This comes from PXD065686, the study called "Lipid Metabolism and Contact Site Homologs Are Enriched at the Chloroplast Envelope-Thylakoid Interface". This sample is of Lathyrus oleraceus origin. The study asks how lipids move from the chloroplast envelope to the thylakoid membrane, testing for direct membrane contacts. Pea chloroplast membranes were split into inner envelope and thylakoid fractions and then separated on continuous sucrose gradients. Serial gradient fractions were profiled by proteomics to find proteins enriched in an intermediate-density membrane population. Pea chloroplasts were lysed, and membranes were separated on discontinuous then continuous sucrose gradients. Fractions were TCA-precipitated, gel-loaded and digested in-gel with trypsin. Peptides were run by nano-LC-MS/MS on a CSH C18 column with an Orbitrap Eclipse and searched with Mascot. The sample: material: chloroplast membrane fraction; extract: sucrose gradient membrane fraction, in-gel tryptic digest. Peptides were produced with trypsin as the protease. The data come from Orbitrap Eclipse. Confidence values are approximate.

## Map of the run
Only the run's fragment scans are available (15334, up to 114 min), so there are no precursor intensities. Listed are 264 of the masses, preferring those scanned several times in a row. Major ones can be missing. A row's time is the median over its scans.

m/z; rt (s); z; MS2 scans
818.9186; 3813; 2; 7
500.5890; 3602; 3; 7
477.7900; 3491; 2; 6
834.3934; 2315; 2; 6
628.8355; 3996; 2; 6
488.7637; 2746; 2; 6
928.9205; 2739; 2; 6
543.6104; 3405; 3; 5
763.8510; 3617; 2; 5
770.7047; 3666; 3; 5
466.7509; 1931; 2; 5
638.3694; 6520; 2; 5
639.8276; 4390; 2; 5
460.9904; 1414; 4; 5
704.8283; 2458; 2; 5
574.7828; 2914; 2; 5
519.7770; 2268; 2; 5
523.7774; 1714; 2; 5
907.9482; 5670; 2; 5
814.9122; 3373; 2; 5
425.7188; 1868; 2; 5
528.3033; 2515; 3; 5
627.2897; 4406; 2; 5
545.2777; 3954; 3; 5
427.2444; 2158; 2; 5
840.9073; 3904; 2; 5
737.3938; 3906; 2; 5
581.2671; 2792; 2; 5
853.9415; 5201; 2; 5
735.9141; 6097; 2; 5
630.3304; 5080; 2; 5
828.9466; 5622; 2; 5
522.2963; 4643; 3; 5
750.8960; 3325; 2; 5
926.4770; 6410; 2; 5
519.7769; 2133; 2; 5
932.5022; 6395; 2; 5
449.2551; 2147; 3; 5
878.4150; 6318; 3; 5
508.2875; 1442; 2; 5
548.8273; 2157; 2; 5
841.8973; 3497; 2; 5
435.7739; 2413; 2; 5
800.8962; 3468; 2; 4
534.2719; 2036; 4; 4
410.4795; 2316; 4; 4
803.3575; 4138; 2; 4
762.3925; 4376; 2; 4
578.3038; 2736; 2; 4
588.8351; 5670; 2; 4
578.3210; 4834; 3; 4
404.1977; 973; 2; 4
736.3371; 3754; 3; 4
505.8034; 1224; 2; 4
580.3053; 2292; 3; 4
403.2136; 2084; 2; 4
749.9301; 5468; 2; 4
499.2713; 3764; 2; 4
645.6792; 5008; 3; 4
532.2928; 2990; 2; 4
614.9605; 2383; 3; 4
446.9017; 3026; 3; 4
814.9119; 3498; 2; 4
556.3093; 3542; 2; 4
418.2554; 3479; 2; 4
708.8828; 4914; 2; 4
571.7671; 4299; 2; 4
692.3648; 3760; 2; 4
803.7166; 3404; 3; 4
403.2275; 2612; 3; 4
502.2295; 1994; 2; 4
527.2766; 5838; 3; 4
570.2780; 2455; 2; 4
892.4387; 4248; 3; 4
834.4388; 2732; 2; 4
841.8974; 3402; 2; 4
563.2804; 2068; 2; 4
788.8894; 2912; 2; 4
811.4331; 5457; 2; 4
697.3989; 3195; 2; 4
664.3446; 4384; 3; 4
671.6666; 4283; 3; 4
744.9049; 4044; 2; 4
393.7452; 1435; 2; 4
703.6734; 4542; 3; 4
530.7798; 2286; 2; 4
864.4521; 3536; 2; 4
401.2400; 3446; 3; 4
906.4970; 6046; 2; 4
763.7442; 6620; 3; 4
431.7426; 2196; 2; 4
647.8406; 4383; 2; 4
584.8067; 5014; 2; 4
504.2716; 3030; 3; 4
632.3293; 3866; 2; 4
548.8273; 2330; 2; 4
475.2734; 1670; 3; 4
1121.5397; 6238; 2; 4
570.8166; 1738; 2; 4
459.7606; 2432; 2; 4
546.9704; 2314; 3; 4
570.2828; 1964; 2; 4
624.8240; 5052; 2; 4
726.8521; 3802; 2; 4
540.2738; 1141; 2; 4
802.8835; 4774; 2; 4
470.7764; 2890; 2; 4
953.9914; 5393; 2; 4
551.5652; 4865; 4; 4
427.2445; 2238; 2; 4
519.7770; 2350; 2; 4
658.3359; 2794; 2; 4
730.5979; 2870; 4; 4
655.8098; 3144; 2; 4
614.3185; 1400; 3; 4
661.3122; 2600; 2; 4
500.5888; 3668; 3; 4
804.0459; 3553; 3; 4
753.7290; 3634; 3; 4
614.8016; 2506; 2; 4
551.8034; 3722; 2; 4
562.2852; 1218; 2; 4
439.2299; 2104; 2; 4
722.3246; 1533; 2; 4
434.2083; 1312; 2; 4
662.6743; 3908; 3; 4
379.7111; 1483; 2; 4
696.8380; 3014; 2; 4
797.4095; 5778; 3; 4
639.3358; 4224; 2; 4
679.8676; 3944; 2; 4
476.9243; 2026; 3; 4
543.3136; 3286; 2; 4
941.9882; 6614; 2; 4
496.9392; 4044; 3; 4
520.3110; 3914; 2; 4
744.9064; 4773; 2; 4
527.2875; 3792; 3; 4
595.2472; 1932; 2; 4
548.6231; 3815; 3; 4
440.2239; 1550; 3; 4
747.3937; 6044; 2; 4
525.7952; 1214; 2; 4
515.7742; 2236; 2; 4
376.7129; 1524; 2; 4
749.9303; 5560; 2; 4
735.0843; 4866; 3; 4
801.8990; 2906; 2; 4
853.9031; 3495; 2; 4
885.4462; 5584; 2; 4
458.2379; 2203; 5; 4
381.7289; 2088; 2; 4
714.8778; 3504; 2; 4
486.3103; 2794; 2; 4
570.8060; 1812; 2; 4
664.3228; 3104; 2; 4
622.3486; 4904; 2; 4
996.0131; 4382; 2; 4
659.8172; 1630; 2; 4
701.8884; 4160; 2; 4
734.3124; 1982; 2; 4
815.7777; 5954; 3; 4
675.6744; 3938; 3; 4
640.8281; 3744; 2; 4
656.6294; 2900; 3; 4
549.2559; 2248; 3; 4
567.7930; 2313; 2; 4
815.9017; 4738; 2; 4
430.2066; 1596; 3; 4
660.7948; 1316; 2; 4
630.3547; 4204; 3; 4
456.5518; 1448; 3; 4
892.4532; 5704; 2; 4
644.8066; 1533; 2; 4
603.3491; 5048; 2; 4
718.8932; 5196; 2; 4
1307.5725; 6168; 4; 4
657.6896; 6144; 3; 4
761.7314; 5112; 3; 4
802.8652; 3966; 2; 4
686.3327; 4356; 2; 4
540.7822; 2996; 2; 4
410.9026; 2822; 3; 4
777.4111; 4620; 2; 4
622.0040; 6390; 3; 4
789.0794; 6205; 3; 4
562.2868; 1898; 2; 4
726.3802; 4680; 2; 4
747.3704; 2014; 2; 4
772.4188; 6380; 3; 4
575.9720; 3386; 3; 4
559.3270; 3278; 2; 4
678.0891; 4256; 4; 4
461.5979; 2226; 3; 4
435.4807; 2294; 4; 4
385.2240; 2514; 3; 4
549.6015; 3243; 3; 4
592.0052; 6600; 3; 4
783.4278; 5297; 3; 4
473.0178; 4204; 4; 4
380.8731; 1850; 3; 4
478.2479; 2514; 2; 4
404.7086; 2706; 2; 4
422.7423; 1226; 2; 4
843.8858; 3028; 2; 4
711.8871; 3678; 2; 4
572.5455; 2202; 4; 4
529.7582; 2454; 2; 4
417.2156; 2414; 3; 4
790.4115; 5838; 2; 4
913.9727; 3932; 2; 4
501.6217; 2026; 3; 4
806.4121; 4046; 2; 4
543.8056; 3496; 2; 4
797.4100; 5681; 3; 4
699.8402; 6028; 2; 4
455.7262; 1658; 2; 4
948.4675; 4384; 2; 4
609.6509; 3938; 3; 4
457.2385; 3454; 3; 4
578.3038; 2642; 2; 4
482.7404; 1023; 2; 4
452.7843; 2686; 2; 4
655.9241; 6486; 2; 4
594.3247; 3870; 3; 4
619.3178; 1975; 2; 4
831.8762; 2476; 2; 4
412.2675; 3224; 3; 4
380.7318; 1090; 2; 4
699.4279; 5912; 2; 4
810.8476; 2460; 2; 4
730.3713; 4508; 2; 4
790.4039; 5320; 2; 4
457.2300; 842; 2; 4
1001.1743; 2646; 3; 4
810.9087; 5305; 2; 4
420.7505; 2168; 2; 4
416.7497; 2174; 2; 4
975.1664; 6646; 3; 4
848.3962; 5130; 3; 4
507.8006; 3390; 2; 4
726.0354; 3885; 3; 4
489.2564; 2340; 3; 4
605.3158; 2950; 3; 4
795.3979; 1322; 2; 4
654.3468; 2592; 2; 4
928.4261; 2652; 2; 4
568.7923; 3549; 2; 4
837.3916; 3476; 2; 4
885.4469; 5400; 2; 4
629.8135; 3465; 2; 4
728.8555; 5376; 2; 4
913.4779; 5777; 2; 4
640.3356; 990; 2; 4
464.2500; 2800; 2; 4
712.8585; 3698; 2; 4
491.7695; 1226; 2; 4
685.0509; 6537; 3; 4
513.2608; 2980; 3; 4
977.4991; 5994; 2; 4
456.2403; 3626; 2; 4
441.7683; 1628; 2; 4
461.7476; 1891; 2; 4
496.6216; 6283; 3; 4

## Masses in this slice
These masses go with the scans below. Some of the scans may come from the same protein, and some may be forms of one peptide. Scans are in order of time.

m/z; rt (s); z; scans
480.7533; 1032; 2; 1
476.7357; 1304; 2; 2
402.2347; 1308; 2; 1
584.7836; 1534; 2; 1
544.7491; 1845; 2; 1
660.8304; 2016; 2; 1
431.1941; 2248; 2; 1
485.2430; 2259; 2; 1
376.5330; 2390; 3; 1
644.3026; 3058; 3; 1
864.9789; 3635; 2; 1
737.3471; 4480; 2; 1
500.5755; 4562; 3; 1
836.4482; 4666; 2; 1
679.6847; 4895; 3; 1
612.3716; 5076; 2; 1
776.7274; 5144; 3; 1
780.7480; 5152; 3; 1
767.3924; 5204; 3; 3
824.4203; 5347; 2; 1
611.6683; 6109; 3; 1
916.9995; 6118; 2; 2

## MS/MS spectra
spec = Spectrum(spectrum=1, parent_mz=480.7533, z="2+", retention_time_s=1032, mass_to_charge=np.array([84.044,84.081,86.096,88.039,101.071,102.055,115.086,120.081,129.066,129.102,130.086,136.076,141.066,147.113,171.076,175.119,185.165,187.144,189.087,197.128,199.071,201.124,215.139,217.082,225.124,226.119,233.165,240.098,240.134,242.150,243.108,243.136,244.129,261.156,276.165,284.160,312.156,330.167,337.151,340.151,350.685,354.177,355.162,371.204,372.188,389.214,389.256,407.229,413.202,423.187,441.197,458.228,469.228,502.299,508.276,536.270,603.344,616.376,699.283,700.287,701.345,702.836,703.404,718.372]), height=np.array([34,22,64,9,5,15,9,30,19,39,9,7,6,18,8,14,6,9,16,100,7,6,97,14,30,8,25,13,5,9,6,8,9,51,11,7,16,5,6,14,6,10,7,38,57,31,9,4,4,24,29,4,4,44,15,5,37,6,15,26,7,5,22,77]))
Sequence: ELDTIQNK
Confidence in the match: firm
Source protein: Methyltransferase domain-containing protein (KIW84_073689, A0A9D4VQQ2)
Peak identities: 147.113: y1, 261.156: y2, 389.214: y3, 502.299: y4, 603.344: y5, 718.372: y6, 243.136: b2, 129.102: y1-H2O, 130.086: y1-NH3, 244.129: y2-NH3, 371.204: y3-H2O, 372.188: y3-NH3, 701.345: y6-NH3, 350.685: y6-H2O^2, 407.229: y7-H2O^2, 225.124: b2-H2O, 340.151: b3-H2O, 441.197: b4-H2O, 102.055: a1, 215.139: a2, 330.167: a3, 189.087: internal DT-CO, 199.071: internal DT-H2O, 217.082: internal DT, 242.150: internal IQ, 243.108: internal QN, 458.228: internal DTIQ, 84.044: Imm-E-H2O, 84.081: Imm-K-NH3, 86.096: Imm-L/I, 88.039: Imm-D, 101.071: Imm-Q

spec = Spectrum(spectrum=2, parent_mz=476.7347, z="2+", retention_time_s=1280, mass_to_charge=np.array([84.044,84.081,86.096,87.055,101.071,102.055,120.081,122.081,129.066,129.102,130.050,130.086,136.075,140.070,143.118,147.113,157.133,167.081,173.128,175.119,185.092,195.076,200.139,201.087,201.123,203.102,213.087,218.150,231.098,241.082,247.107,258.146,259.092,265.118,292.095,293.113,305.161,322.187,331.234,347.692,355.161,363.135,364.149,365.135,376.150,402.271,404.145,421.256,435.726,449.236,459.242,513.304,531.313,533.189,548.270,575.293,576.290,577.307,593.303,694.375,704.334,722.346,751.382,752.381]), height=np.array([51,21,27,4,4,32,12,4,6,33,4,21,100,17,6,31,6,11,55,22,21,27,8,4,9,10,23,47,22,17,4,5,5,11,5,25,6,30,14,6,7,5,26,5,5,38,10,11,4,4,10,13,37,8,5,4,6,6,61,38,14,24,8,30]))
Sequence: EEYEAIAK
Confidence in the match: firm
Source protein: monodehydroascorbate reductase (NADH) (KIW84_035069, A0A9D5B5F5)
Peak identities: 147.113: y1, 218.150: y2, 331.234: y3, 402.271: y4, 531.313: y5, 694.375: y6, 347.692: y6^2, 259.092: b2, 129.102: y1-H2O, 130.086: y1-NH3, 200.139: y2-H2O, 201.123: y2-NH3, 513.304: y5-H2O, 241.082: b2-H2O, 404.145: b3-H2O, 533.189: b4-H2O, 102.055: a1, 231.098: a2, 201.087: internal EA, 265.118: internal EY-CO, 293.113: internal EY, 364.149: internal YEA, 84.044: Imm-E-H2O, 84.081: Imm-K-NH3, 86.096: Imm-L/I, 136.075: Imm-Y

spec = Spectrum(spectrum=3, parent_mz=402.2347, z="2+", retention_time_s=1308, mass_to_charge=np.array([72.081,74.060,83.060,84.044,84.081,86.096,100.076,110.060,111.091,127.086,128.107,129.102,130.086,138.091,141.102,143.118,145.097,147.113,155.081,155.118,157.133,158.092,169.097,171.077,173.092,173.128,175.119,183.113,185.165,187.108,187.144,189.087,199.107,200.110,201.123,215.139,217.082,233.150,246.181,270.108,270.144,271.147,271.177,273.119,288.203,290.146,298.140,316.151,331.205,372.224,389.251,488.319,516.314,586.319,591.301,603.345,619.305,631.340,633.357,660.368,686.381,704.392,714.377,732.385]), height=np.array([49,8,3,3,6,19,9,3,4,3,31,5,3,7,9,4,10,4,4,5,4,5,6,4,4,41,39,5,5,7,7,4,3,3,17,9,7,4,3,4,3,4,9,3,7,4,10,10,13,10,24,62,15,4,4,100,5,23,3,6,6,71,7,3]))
Sequence: VTDVTLR
Confidence in the match: firm
Source protein: monodehydroascorbate reductase (NADH) (KIW84_035069, A0A9D5B5F5)
Peak identities: 175.119: y1, 288.203: y2, 389.251: y3, 488.319: y4, 603.345: y5, 704.392: y6, 201.123: b2, 316.151: b3, 158.092: y1-NH3, 271.177: y2-NH3, 372.224: y3-NH3, 586.319: y5-NH3, 686.381: y6-H2O, 183.113: b2-H2O, 298.140: b3-H2O, 173.128: a2, 187.144: internal TL-CO, 189.087: internal TD-CO, 215.139: internal TL, 217.082: internal TD, 72.081: Imm-V, 74.060: Imm-T, 86.096: Imm-L/I

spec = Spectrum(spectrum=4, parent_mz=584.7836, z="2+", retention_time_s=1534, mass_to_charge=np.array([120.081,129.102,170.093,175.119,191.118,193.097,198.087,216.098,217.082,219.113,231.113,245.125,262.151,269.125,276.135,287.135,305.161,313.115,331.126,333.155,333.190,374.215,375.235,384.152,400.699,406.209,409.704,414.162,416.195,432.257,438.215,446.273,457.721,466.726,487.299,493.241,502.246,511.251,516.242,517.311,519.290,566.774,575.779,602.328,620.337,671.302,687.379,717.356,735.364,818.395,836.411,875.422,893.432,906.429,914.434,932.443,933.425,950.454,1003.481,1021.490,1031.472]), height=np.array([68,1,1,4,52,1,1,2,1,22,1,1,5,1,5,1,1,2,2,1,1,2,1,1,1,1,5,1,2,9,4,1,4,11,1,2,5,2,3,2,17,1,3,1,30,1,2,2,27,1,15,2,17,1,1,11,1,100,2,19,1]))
Sequence: FAGGTDTSGLSR
Confidence in the match: firm
Source protein: Mitochondrial carnitine/acylcarnitine carrier-like protein (KIW84_043524, A0A9D4XIK2)
Peak identities: 175.119: y1, 262.151: y2, 375.235: y3, 432.257: y4, 519.290: y5, 620.337: y6, 735.364: y7, 836.411: y8, 893.432: y9, 950.454: y10, 1021.490: y11, 511.251: y11^2, 219.113: b2, 276.135: b3, 333.155: b4, 245.125: y2-NH3, 602.328: y6-H2O, 717.356: y7-H2O, 818.395: y8-H2O, 409.704: y8-H2O^2, 875.422: y9-H2O, 438.215: y9-H2O^2, 932.443: y10-H2O, 933.425: y10-NH3, 466.726: y10-H2O^2, 1003.481: y11-H2O, 502.246: y11-H2O^2, 416.195: b5-H2O, 191.118: a2, 305.161: a4, 575.779: p-H2O^2, 198.087: internal GGT-H2O, 216.098: internal GGT, 217.082: internal TD, 287.135: internal AGGT, 331.126: internal GGTD, 120.081: Imm-F

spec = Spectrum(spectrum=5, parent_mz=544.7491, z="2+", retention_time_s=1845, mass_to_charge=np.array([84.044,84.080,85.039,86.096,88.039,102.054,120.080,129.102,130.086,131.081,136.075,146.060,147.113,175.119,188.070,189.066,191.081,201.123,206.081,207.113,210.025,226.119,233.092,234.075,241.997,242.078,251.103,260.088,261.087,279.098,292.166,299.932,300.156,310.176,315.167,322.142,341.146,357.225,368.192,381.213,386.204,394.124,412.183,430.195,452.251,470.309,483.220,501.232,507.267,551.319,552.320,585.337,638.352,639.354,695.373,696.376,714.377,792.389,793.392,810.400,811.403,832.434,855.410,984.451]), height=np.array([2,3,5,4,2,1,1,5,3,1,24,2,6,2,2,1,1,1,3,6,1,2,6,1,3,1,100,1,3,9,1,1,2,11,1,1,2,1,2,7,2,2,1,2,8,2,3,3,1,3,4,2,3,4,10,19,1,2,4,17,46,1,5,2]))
Sequence: DYDGSVAAYK
Confidence in the match: firm
Source protein: Uncharacterized protein (KIW84_076871, A0A9D5A003)
Peak identities: 147.113: y1, 310.176: y2, 381.213: y3, 452.251: y4, 551.319: y5, 638.352: y6, 695.373: y7, 810.400: y8, 279.098: b2, 394.124: b3, 129.102: y1-H2O, 130.086: y1-NH3, 292.166: y2-H2O, 792.389: y8-H2O, 261.087: b2-H2O, 88.039: a1, 251.103: a2, 242.078: internal DGS-H2O, 260.088: internal DGS, 315.167: internal GSVA, 84.080: Imm-K-NH3, 136.075: Imm-Y

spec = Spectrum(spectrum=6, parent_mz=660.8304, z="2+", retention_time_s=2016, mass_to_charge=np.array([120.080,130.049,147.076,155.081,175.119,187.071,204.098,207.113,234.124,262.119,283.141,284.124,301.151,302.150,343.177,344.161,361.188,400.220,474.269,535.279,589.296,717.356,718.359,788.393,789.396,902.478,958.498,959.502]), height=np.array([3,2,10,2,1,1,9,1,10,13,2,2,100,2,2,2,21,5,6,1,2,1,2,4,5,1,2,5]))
Sequence: FSQGIAQDPTTR
Confidence in the match: tentative
Runners-up: FSQGLAQDPTTR (tentative)
Source protein: Photosystem I P700 chlorophyll a apoprotein A2 (psaB, P05311)
Peak identities (best match): 175.119: y1, 474.269: y4, 589.296: y5, 717.356: y6, 788.393: y7, 958.498: y9, 207.113: a2, 120.080: Imm-F

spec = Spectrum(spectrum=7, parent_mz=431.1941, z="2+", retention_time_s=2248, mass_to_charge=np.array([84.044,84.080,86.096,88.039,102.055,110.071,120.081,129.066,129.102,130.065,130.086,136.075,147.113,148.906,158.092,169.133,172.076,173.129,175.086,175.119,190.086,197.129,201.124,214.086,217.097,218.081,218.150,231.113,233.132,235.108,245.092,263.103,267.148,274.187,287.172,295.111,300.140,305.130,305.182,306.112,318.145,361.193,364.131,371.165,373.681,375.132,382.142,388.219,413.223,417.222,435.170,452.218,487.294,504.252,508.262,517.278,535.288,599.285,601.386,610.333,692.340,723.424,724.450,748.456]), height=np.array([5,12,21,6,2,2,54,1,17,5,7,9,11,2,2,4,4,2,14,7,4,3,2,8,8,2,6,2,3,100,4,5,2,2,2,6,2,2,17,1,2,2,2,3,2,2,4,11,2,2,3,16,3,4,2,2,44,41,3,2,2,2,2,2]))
Sequence: DFFM(ox)SAK
Confidence in the match: firm
Source protein: ATP-dependent Clp protease proteolytic subunit (KIW84_064407, A0A9D5AB12)
Peak identities: 147.113: y1, 218.150: y2, 305.182: y3, 452.218: y4, 599.285: y5, 373.681: y6^2, 263.103: b2, 129.102: y1-H2O, 130.086: y1-NH3, 201.124: y2-NH3, 287.172: y3-H2O, 388.219: y4-CH4SO, 535.288: y5-CH4SO, 245.092: b2-H2O, 88.039: a1, 235.108: a2, 295.111: internal FM(ox), 306.112: internal M(ox)SA, 364.131: internal FM(ox)S-H2O, 382.142: internal FM(ox)S, 84.080: Imm-K-NH3, 120.081: Imm-F

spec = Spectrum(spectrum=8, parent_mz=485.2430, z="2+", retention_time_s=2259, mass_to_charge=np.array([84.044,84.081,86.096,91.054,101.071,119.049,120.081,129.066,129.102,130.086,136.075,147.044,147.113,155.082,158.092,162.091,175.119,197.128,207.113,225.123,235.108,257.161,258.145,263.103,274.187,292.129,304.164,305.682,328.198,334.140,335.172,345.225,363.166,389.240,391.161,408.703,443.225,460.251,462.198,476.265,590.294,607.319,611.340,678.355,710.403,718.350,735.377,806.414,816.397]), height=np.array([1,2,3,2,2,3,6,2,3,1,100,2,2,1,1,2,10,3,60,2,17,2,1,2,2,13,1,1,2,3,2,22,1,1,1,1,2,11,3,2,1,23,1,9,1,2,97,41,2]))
Sequence: YAGAFDAVR
Confidence in the match: firm
Source protein: Mitochondrial carnitine/acylcarnitine carrier-like protein (KIW84_043524, A0A9D4XIK2)
Peak identities: 175.119: y1, 274.187: y2, 345.225: y3, 460.251: y4, 607.319: y5, 304.164: y5^2, 678.355: y6, 735.377: y7, 806.414: y8, 235.108: b2, 292.129: b3, 363.166: b4, 158.092: y1-NH3, 257.161: y2-NH3, 328.198: y3-NH3, 443.225: y4-NH3, 590.294: y5-NH3, 718.350: y7-NH3, 207.113: a2, 335.172: a4, 101.071: internal AG-CO, 129.066: internal AG, 263.103: internal FD, 334.140: internal AFD, 391.161: internal GAFD, 120.081: Imm-F, 136.075: Imm-Y

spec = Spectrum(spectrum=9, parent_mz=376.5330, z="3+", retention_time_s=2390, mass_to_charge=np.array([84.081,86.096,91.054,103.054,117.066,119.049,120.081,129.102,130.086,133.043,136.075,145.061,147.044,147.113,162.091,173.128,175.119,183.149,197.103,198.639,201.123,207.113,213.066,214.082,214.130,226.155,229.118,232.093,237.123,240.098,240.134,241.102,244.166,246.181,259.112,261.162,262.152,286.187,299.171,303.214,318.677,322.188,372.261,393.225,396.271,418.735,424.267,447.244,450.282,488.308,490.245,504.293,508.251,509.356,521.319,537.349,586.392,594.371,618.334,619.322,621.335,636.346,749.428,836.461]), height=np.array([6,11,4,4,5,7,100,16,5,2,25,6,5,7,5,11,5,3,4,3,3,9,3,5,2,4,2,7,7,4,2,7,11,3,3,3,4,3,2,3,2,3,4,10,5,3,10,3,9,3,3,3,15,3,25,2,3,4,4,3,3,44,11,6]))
Sequence: FSGSLDAFRK
Confidence in the match: firm
Source protein: Mitochondrial carnitine/acylcarnitine carrier-like protein (KIW84_043524, A0A9D4XIK2)
Peak identities: 147.113: y1, 303.214: y2, 450.282: y3, 521.319: y4, 261.162: y4^2, 636.346: y5, 318.677: y5^2, 749.428: y6, 836.461: y7, 418.735: y7^2, 447.244: y8^2, 129.102: y1-H2O, 130.086: y1-NH3, 286.187: y2-NH3, 504.293: y4-NH3, 618.334: y5-H2O, 619.322: y5-NH3, 207.113: a2, 117.066: internal SG-CO, 145.061: internal SG, 173.128: internal SL-CO, 201.123: internal SL, 214.082: internal SGS-H2O, 229.118: internal LD, 232.093: internal SGS, 84.081: Imm-K-NH3, 86.096: Imm-L/I, 120.081: Imm-F

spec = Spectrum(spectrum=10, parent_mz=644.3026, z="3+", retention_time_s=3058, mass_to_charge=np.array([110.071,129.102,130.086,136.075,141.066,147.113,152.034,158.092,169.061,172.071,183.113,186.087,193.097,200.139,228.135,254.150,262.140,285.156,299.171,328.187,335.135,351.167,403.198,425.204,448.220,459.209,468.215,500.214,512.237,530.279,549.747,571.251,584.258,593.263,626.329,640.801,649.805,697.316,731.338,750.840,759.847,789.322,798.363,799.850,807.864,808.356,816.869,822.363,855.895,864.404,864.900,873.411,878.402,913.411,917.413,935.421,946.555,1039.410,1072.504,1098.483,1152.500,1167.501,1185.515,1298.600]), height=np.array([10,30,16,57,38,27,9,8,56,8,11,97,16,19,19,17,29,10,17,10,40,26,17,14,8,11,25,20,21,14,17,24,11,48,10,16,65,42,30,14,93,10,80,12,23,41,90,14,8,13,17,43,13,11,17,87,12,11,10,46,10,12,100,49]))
Sequence: ANLNGYLSYHTGQSYDK
Confidence in the match: firm
Source protein: ATP-dependent Clp protease proteolytic subunit (KIW84_064407, A0A9D5AB12)
Peak identities: 147.113: y1, 262.140: y2, 425.204: y3, 512.237: y4, 697.316: y6, 798.363: y7, 935.421: y8, 468.215: y8^2, 1098.483: y9, 549.747: y9^2, 1185.515: y10, 593.263: y10^2, 1298.600: y11, 649.805: y11^2, 731.338: y12^2, 759.847: y13^2, 816.869: y14^2, 873.411: y15^2, 186.087: b2, 299.171: b3, 129.102: y1-H2O, 130.086: y1-NH3, 917.413: y8-H2O, 459.209: y8-H2O^2, 1167.501: y10-H2O, 584.258: y10-H2O^2, 640.801: y11-H2O^2, 750.840: y13-H2O^2, 807.864: y14-H2O^2, 808.356: y14-NH3^2, 864.404: y15-H2O^2, 864.900: y15-NH3^2, 169.061: b2-NH3, 158.092: a2, 172.071: internal NG, 200.139: internal NL-CO, 228.135: internal NL, 285.156: internal LNG, 335.135: internal NGY, 448.220: internal LNGY, 110.071: Imm-H, 136.075: Imm-Y

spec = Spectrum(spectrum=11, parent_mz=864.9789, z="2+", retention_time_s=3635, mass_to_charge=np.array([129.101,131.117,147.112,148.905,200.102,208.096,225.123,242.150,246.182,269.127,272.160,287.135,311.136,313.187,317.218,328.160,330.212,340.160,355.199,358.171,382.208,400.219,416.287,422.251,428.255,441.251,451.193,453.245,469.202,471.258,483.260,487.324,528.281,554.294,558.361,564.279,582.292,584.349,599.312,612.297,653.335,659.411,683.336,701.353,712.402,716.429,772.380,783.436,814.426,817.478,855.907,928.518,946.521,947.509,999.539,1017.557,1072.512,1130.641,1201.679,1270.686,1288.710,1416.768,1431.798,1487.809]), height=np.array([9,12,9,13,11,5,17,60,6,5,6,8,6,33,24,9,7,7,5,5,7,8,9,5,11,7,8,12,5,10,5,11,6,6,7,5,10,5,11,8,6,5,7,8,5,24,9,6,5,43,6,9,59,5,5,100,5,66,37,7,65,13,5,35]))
Sequence: LQAQSALAETGTAAVAVK
Confidence in the match: firm
Source protein: Mitochondrial carnitine/acylcarnitine carrier-like protein (KIW84_043524, A0A9D4XIK2)
Peak identities: 147.112: y1, 246.182: y2, 317.218: y3, 416.287: y4, 487.324: y5, 558.361: y6, 659.411: y7, 716.429: y8, 817.478: y9, 946.521: y10, 1017.557: y11, 1130.641: y12, 1201.679: y13, 1288.710: y14, 1416.768: y15, 1487.809: y16, 242.150: b2, 313.187: b3, 528.281: b5, 599.312: b6, 712.402: b7, 783.436: b8, 129.101: y1-H2O, 928.518: y10-H2O, 999.539: y11-H2O, 225.123: b2-NH3, 582.292: b6-NH3, 200.102: internal QA, 269.127: internal AQS-H2O, 272.160: internal SAL, 287.135: internal AQS, 328.160: internal QAQ, 358.171: internal AQSA, 400.219: internal QSAL

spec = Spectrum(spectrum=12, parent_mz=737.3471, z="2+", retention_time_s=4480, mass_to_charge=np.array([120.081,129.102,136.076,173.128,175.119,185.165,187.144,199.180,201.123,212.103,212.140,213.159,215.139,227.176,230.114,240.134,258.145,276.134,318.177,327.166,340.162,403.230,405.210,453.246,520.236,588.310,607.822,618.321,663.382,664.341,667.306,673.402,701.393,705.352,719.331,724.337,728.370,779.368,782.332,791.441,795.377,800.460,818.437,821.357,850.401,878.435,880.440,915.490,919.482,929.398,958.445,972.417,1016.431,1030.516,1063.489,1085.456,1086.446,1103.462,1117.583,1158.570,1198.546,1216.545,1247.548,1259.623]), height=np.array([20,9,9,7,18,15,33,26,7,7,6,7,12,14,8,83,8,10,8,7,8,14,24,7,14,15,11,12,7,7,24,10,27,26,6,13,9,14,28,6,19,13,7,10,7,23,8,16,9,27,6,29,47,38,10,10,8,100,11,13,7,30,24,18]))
Sequence: GTVLSSFDFDSNGK
Confidence in the match: firm
Source protein: monodehydroascorbate reductase (NADH) (KIW84_035069, A0A9D5B5F5)
Peak identities: 318.177: y3, 405.210: y4, 520.236: y5, 667.306: y6, 782.332: y7, 929.398: y8, 1016.431: y9, 1103.462: y10, 1216.545: y11, 258.145: b3, 129.102: y1-H2O, 1085.456: y10-H2O, 1086.446: y10-NH3, 1198.546: y11-H2O, 240.134: b3-H2O, 173.128: internal TV-CO, 201.123: internal TV, 120.081: Imm-F
Probably co-isolated: VLPNGAISADGPPTTLSGTGIDR, 3+, precursor 737.05. Ions: 175.119: y1, 213.159: b2, 403.230: y3, 618.321: y6, 705.352: y7, 818.437: y8, 919.482: y9, 1117.583: y11

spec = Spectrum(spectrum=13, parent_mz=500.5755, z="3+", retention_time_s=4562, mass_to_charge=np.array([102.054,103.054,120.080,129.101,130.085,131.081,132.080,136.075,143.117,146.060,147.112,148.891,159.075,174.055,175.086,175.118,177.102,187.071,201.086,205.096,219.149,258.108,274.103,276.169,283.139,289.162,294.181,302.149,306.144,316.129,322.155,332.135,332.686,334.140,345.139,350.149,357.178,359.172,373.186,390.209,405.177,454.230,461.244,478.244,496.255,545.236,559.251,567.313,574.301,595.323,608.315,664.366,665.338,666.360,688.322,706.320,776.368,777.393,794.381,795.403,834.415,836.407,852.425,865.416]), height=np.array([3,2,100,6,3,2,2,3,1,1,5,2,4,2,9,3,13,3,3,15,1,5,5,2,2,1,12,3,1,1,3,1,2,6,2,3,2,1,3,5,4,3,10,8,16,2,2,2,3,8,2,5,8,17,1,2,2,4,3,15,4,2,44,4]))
Sequence: GTFSEIAEGFATNR
Confidence in the match: firm
Source protein: AB hydrolase-1 domain-containing protein (KIW84_077015, A0A9D4VZR7)
Peak identities: 175.118: y1, 289.162: y2, 390.209: y3, 461.244: y4, 608.315: y5, 665.338: y6, 794.381: y7, 865.416: y8, 159.075: b2, 306.144: b3, 373.186: y3-NH3, 776.368: y7-H2O, 688.322: b7-H2O, 131.081: a2, 258.108: internal AEG, 316.129: internal EGF-H2O, 334.140: internal EGF, 405.177: internal AEGF, 102.054: Imm-E, 120.080: Imm-F

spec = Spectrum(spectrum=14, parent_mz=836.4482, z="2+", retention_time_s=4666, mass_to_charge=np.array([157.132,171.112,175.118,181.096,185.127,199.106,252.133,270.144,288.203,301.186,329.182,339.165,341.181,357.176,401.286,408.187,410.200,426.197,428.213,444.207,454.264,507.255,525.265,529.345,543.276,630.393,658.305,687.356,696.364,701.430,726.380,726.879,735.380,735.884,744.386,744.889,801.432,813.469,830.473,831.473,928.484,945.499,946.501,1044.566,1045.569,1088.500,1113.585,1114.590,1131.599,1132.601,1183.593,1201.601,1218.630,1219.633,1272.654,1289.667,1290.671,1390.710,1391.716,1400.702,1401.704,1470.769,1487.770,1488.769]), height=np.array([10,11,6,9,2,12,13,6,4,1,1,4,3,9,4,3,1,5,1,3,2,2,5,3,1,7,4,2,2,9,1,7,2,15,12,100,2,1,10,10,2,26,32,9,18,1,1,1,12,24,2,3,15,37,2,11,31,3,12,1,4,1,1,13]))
Sequence: AIPTASSVDEATQILR
Confidence in the match: firm
Source protein: Methyltransferase domain-containing protein (KIW84_073689, A0A9D4VQQ2)
Peak identities: 175.118: y1, 288.203: y2, 401.286: y3, 529.345: y4, 630.393: y5, 701.430: y6, 830.473: y7, 945.499: y8, 1044.566: y9, 1131.599: y10, 1218.630: y11, 1289.667: y12, 1390.710: y13, 1487.770: y14, 744.386: y14^2, 185.127: b2, 454.264: b5, 1113.585: y10-H2O, 1201.601: y11-NH3, 735.380: y14-H2O^2, 157.132: a2, 252.133: internal PTA-H2O, 270.144: internal PTA, 357.176: internal PTAS, 444.207: internal PTASS, 543.276: internal PTASSV, 831.473: y7 M+1, 1114.590: y10-H2O M+1

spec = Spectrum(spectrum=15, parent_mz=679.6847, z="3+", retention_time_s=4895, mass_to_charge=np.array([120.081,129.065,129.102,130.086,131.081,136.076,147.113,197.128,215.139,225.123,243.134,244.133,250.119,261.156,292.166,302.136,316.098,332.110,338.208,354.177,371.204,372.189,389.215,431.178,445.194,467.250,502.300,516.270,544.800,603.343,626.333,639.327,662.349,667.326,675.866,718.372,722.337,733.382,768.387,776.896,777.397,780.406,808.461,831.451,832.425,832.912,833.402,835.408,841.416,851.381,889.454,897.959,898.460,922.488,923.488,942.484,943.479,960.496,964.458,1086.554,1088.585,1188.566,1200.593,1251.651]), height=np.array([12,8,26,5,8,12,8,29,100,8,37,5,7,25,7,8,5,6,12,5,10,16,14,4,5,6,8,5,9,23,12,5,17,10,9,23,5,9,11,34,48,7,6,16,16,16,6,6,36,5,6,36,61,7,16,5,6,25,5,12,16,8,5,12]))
Against scan 1, this peptide measures about 1076.54 Da heavier. Recurring here: that scan's b2, y1, y2, y3, y4, y5 and y6.
Sequence: EILESDVYKELDTIQNK
Confidence in the match: firm
Source protein: Methyltransferase domain-containing protein (KIW84_073689, A0A9D4VQQ2)
Peak identities: 147.113: y1, 261.156: y2, 131.081: y2^2, 389.215: y3, 502.300: y4, 603.343: y5, 718.372: y6, 831.451: y7, 960.496: y8, 1088.585: y9, 544.800: y9^2, 1251.651: y10, 626.333: y10^2, 675.866: y11^2, 733.382: y12^2, 776.896: y13^2, 841.416: y14^2, 897.959: y15^2, 243.134: b2, 768.387: b13^2, 129.102: y1-H2O, 130.086: y1-NH3, 244.133: y2-NH3, 371.204: y3-H2O, 372.189: y3-NH3, 942.484: y8-H2O, 943.479: y8-NH3, 832.912: y14-NH3^2, 889.454: y15-NH3^2, 225.123: b2-H2O, 338.208: b3-H2O, 467.250: b4-H2O, 1188.566: b10-H2O, 215.139: a2, 292.166: internal YK, 302.136: internal SDV, 332.110: internal ESD, 431.178: internal ESDV, 445.194: internal LESD, 136.076: Imm-Y, 777.397: y13^2 M+1, 898.460: y15^2 M+1

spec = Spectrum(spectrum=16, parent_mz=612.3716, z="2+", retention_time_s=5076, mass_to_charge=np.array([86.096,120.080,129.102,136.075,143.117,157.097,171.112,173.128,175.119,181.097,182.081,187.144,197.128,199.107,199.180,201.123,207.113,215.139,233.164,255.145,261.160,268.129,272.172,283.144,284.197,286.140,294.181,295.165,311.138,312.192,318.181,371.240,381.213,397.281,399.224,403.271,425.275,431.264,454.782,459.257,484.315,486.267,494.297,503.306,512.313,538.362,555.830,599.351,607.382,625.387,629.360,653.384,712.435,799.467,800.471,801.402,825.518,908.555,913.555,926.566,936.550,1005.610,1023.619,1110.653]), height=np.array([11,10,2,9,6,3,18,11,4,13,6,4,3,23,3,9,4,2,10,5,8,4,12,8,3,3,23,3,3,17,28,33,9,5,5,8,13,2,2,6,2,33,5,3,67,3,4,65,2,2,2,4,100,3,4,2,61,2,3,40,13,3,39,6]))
Sequence: ISPTILLDVPR
Confidence in the match: firm
Source protein: a variant or close relative of Aldehyde dehydrogenase (KIW84_071226, A0A9D4ZSW1)
Peak identities: 175.119: y1, 272.172: y2, 371.240: y3, 486.267: y4, 599.351: y5, 712.435: y6, 825.518: y7, 926.566: y8, 1023.619: y9, 1110.653: y10, 555.830: y10^2, 201.123: b2, 399.224: b4, 512.313: b5, 625.387: b6, 255.145: y2-NH3, 908.555: y8-H2O, 454.782: y8-H2O^2, 1005.610: y9-H2O, 503.306: y9-H2O^2, 381.213: b4-H2O, 494.297: b5-H2O, 607.382: b6-H2O, 173.128: a2, 484.315: a5, 171.112: internal PT-CO, 181.097: internal PT-H2O, 187.144: internal TI-CO, 197.128: internal VP, 199.107: internal PT, 215.139: internal TI, 268.129: internal SPT-H2O, 286.140: internal SPT, 294.181: internal PTI-H2O, 312.192: internal PTI, 425.275: internal PTIL, 538.362: internal PTILL, 653.384: internal PTILLD, 86.096: Imm-L/I

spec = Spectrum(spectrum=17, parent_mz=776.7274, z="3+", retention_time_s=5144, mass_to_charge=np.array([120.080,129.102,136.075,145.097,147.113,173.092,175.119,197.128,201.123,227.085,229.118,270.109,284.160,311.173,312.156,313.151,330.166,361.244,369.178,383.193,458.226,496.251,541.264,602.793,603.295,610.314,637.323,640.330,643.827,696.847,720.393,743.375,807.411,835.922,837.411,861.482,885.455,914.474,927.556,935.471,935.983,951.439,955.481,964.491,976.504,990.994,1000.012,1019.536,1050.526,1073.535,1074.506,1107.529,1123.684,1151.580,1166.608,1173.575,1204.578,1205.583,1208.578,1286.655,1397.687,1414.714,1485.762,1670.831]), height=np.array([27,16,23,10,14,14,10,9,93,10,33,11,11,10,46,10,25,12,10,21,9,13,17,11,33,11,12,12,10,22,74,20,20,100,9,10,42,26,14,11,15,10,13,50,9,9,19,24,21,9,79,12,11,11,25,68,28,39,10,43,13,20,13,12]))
Sequence: DLTAGTVGGAAQLVC(cam)GHPFDTIK
Confidence in the match: firm
Source protein: Mitochondrial carnitine/acylcarnitine carrier-like protein (KIW84_043524, A0A9D4XIK2)
Peak identities: 147.113: y1, 361.244: y3, 720.393: y6, 1074.506: y9, 1173.575: y10, 1286.655: y11, 643.827: y11^2, 1485.762: y13, 743.375: y13^2, 807.411: y15^2, 1670.831: y16, 835.922: y16^2, 885.455: y17^2, 935.983: y18^2, 964.491: y19^2, 1000.012: y20^2, 1050.526: y21^2, 229.118: b2, 330.166: b3, 458.226: b5, 1414.714: b15, 129.102: y1-H2O, 955.481: y19-H2O^2, 990.994: y20-H2O^2, 312.156: b3-H2O, 383.193: b4-H2O, 541.264: b6-H2O, 640.330: b7-H2O, 1397.687: b15-NH3, 201.123: a2, 145.097: internal TA-CO, 173.092: internal TA, 120.080: Imm-F

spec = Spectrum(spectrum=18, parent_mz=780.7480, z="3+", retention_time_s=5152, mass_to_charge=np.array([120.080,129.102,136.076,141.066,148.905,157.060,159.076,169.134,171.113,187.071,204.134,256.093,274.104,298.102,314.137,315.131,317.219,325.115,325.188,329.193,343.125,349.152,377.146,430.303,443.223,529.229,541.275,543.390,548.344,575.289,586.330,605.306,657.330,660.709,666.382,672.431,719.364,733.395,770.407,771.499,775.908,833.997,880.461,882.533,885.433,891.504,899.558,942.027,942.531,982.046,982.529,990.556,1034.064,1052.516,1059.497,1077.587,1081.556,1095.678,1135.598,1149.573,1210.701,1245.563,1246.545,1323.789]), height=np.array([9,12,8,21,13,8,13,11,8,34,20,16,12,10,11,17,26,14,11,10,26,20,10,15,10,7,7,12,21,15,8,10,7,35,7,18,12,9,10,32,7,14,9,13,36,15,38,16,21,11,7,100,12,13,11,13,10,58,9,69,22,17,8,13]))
Sequence: ADSSPTDSQKLDPVQVELLLGK
Confidence in the match: firm
Source protein: Uncharacterized protein (KIW84_076871, A0A9D5A003)
Peak identities: 204.134: y2, 317.219: y3, 430.303: y4, 543.390: y5, 672.431: y6, 771.499: y7, 899.558: y8, 1095.678: y10, 548.344: y10^2, 1210.701: y11, 1323.789: y12, 833.997: y15^2, 891.504: y16^2, 942.027: y17^2, 990.556: y18^2, 1034.064: y19^2, 1077.587: y20^2, 187.071: b2, 274.104: b3, 1245.563: b12, 129.102: y1-H2O, 882.533: y8-NH3, 982.046: y18-NH3^2, 256.093: b3-H2O, 343.125: b4-H2O, 159.076: a2, 171.113: internal LG, 314.137: internal PTD, 325.188: internal PVQ, 529.229: internal PTDSQ, 666.382: internal PVQVEL, 942.531: y17^2 M+1

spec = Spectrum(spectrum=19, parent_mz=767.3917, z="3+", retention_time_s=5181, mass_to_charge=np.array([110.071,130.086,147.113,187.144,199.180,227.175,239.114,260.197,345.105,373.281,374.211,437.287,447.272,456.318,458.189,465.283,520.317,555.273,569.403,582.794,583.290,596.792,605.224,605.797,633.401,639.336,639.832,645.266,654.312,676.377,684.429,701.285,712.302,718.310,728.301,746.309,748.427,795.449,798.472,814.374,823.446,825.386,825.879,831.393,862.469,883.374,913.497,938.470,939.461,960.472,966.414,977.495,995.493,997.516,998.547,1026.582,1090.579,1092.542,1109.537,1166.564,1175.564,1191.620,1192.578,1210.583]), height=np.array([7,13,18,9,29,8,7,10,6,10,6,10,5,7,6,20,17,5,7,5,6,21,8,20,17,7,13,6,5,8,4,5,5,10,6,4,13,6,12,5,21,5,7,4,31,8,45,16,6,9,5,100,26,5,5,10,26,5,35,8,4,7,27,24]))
Sequence: unassigned
Seems to contain ions of: IITHPNFNGNTLDNDIM(ox)LIK, 3+, precursor 767.06. Ions: 147.113: y1, 227.175: b2, 260.197: y2, 373.281: y3, 465.283: b4, 520.317: y4, 633.401: y5, 676.377: b6, 748.427: y6, 823.446: b7, 862.469: y7, 977.495: y8, 1090.579: y9

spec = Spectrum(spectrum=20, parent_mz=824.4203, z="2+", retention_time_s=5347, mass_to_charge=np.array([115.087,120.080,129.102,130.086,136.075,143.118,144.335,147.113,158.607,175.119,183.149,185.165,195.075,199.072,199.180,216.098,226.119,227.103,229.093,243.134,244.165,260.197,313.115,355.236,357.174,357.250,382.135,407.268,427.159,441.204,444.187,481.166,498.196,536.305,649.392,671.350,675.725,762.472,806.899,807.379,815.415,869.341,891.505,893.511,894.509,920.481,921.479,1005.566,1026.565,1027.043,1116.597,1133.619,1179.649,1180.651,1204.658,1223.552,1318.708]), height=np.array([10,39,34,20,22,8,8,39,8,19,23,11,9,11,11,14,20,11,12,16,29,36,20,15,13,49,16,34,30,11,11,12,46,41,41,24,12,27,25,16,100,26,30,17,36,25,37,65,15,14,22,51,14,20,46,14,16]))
Sequence: QSNNAQNELLEFLK
Confidence in the match: firm
Source protein: Uncharacterized protein (KIW84_050327, A0A9D5ABX6)
Peak identities: 147.113: y1, 260.197: y2, 407.268: y3, 536.305: y4, 649.392: y5, 762.472: y6, 891.505: y7, 1005.566: y8, 1133.619: y9, 1204.658: y10, 1318.708: y11, 216.098: b2, 444.187: b4, 129.102: y1-H2O, 130.086: y1-NH3, 1116.597: y9-NH3, 199.072: b2-NH3, 313.115: b3-NH3, 427.159: b4-NH3, 498.196: b5-NH3, 869.341: b8-NH3, 1223.552: b11-H2O, 815.415: p-H2O^2, 229.093: internal NN, 243.134: internal EL, 357.174: internal NEL, 120.080: Imm-F

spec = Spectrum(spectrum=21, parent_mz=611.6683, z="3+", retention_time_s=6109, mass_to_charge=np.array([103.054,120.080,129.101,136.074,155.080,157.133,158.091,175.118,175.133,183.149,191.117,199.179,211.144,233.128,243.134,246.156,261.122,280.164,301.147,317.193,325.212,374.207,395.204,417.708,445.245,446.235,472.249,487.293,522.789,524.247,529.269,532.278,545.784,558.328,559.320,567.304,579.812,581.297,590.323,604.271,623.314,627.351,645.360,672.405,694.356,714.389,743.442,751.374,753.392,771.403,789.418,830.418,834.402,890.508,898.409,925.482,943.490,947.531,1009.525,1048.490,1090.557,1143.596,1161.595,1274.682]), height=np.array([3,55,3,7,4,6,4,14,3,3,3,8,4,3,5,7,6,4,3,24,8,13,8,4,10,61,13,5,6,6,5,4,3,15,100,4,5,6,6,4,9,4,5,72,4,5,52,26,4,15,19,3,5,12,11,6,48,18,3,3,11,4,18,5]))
Sequence: LPYLASSGPGFALLEAAR
Confidence in the match: good
Runners-up: PLYLASSGPGFALLEAAR (speculative)
Source protein: AB hydrolase-1 domain-containing protein (KIW84_077015, A0A9D4VZR7)
Peak identities (best match): 175.118: y1, 246.156: y2, 317.193: y3, 446.235: y4, 559.320: y5, 280.164: y5^2, 672.405: y6, 743.442: y7, 890.508: y8, 947.531: y9, 522.789: y10^2, 211.144: b2, 374.207: b3, 487.293: b4, 558.328: b5, 645.360: b6, 789.418: b8, 943.490: b10, 1090.557: b11, 1161.595: b12, 1274.682: b13, 158.091: y1-NH3, 627.351: b6-H2O, 714.389: b7-H2O, 771.403: b8-H2O, 925.482: b10-H2O, 183.149: a2, 155.080: internal GP, 233.128: internal PY-CO, 243.134: internal LE, 261.122: internal PY, 445.245: internal PYLA, 532.278: internal PYLAS, 120.080: Imm-F, 136.074: Imm-Y

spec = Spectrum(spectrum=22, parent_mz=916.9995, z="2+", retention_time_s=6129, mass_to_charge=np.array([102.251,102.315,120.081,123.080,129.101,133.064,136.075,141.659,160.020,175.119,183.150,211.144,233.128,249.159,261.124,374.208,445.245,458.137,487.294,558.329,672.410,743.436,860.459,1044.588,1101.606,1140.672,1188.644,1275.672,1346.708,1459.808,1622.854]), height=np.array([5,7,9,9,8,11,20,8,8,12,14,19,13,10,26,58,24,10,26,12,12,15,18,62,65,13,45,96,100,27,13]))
Same neutral mass as scan 21, at another charge and at about the same time. Shared peaks include scan 21's b2, b3, b4, b5, y1, y6 and y7.
Sequence: LPYLASSGPGFALLEAAR
Confidence in the match: firm
Source protein: AB hydrolase-1 domain-containing protein (KIW84_077015, A0A9D4VZR7)
Peak identities: 175.119: y1, 672.410: y6, 743.436: y7, 1044.588: y10, 1101.606: y11, 1188.644: y12, 1275.672: y13, 1346.708: y14, 1459.808: y15, 1622.854: y16, 860.459: y17^2, 211.144: b2, 374.208: b3, 487.294: b4, 558.329: b5, 183.150: a2, 233.128: internal PY-CO, 261.124: internal PY, 445.245: internal PYLA, 120.081: Imm-F, 136.075: Imm-Y

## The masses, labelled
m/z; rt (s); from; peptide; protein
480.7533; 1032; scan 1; ELDTIQNK; Methyltransferase domain-containing protein (A0A9D4VQQ2)
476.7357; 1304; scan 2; EEYEAIAK; monodehydroascorbate reductase (NADH) (A0A9D5B5F5)
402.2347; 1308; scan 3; VTDVTLR; monodehydroascorbate reductase (NADH) (A0A9D5B5F5)
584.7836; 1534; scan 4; FAGGTDTSGLSR; Mitochondrial carnitine/acylcarnitine carrier-like protein (A0A9D4XIK2)
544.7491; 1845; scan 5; DYDGSVAAYK; Uncharacterized protein (A0A9D5A003)
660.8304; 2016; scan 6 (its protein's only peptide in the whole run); FSQGIAQDPTTR (I or L uncertain); psaB (rests on one peptide)
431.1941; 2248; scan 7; DFFM(ox)SAK; ATP-dependent Clp protease proteolytic subunit (A0A9D5AB12)
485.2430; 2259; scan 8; YAGAFDAVR; Mitochondrial carnitine/acylcarnitine carrier-like protein (A0A9D4XIK2)
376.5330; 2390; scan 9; FSGSLDAFRK; Mitochondrial carnitine/acylcarnitine carrier-like protein (A0A9D4XIK2)
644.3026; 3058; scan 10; ANLNGYLSYHTGQSYDK; ATP-dependent Clp protease proteolytic subunit (A0A9D5AB12)
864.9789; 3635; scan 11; LQAQSALAETGTAAVAVK; Mitochondrial carnitine/acylcarnitine carrier-like protein (A0A9D4XIK2)
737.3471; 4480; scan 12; GTVLSSFDFDSNGK; monodehydroascorbate reductase (NADH) (A0A9D5B5F5)
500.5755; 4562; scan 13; GTFSEIAEGFATNR; AB hydrolase-1 domain-containing protein (A0A9D4VZR7)
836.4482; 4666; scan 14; AIPTASSVDEATQILR; Methyltransferase domain-containing protein (A0A9D4VQQ2)
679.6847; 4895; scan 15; EILESDVYKELDTIQNK; Methyltransferase domain-containing protein (A0A9D4VQQ2)
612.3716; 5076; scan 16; ISPTILLDVPR; a variant or close relative of Aldehyde dehydrogenase (A0A9D4ZSW1)
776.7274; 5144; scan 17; DLTAGTVGGAAQLVC(cam)GHPFDTIK; Mitochondrial carnitine/acylcarnitine carrier-like protein (A0A9D4XIK2)
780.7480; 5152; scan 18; ADSSPTDSQKLDPVQVELLLGK; Uncharacterized protein (A0A9D5A003)
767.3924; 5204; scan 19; unknown; -
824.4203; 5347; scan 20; QSNNAQNELLEFLK; Uncharacterized protein (A0A9D5ABX6)
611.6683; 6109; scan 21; LPYLASSGPGFALLEAAR; AB hydrolase-1 domain-containing protein (A0A9D4VZR7)
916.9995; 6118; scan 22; LPYLASSGPGFALLEAAR; AB hydrolase-1 domain-containing protein (A0A9D4VZR7)

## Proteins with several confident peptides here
- Scans 1, 14 and 15: 3 peptides of Methyltransferase domain-containing protein (KIW84_073689, A0A9D4VQQ2). These scans cover residues 109-125 and 164-179 of its 371 residues.
- Scans 2, 3 and 12: 3 peptides of monodehydroascorbate reductase (NADH) (KIW84_035069, A0A9D5B5F5). These scans cover residues 224-244 and 396-403 of its 483 residues.
- Scans 4, 8, 9, 11 and 17: 5 peptides of Mitochondrial carnitine/acylcarnitine carrier-like protein (KIW84_043524, A0A9D4XIK2). These scans cover residues 7-29, 46-54, 132-149, 199-210 and 248-257 of its 297 residues.
- Scans 5 and 18: 2 peptides of Uncharacterized protein (KIW84_076871, A0A9D5A003). These scans cover residues 252-261 and 311-332 of its 436 residues.
- Scans 7 and 10: 2 peptides of ATP-dependent Clp protease proteolytic subunit (KIW84_064407, A0A9D5AB12). These scans cover residues 261-277 and 285-291 of its 325 residues.
- Scans 13, 21 and 22: 2 peptides of AB hydrolase-1 domain-containing protein (KIW84_077015, A0A9D4VZR7). These scans cover residues 282-299 and 305-318 of its 378 residues.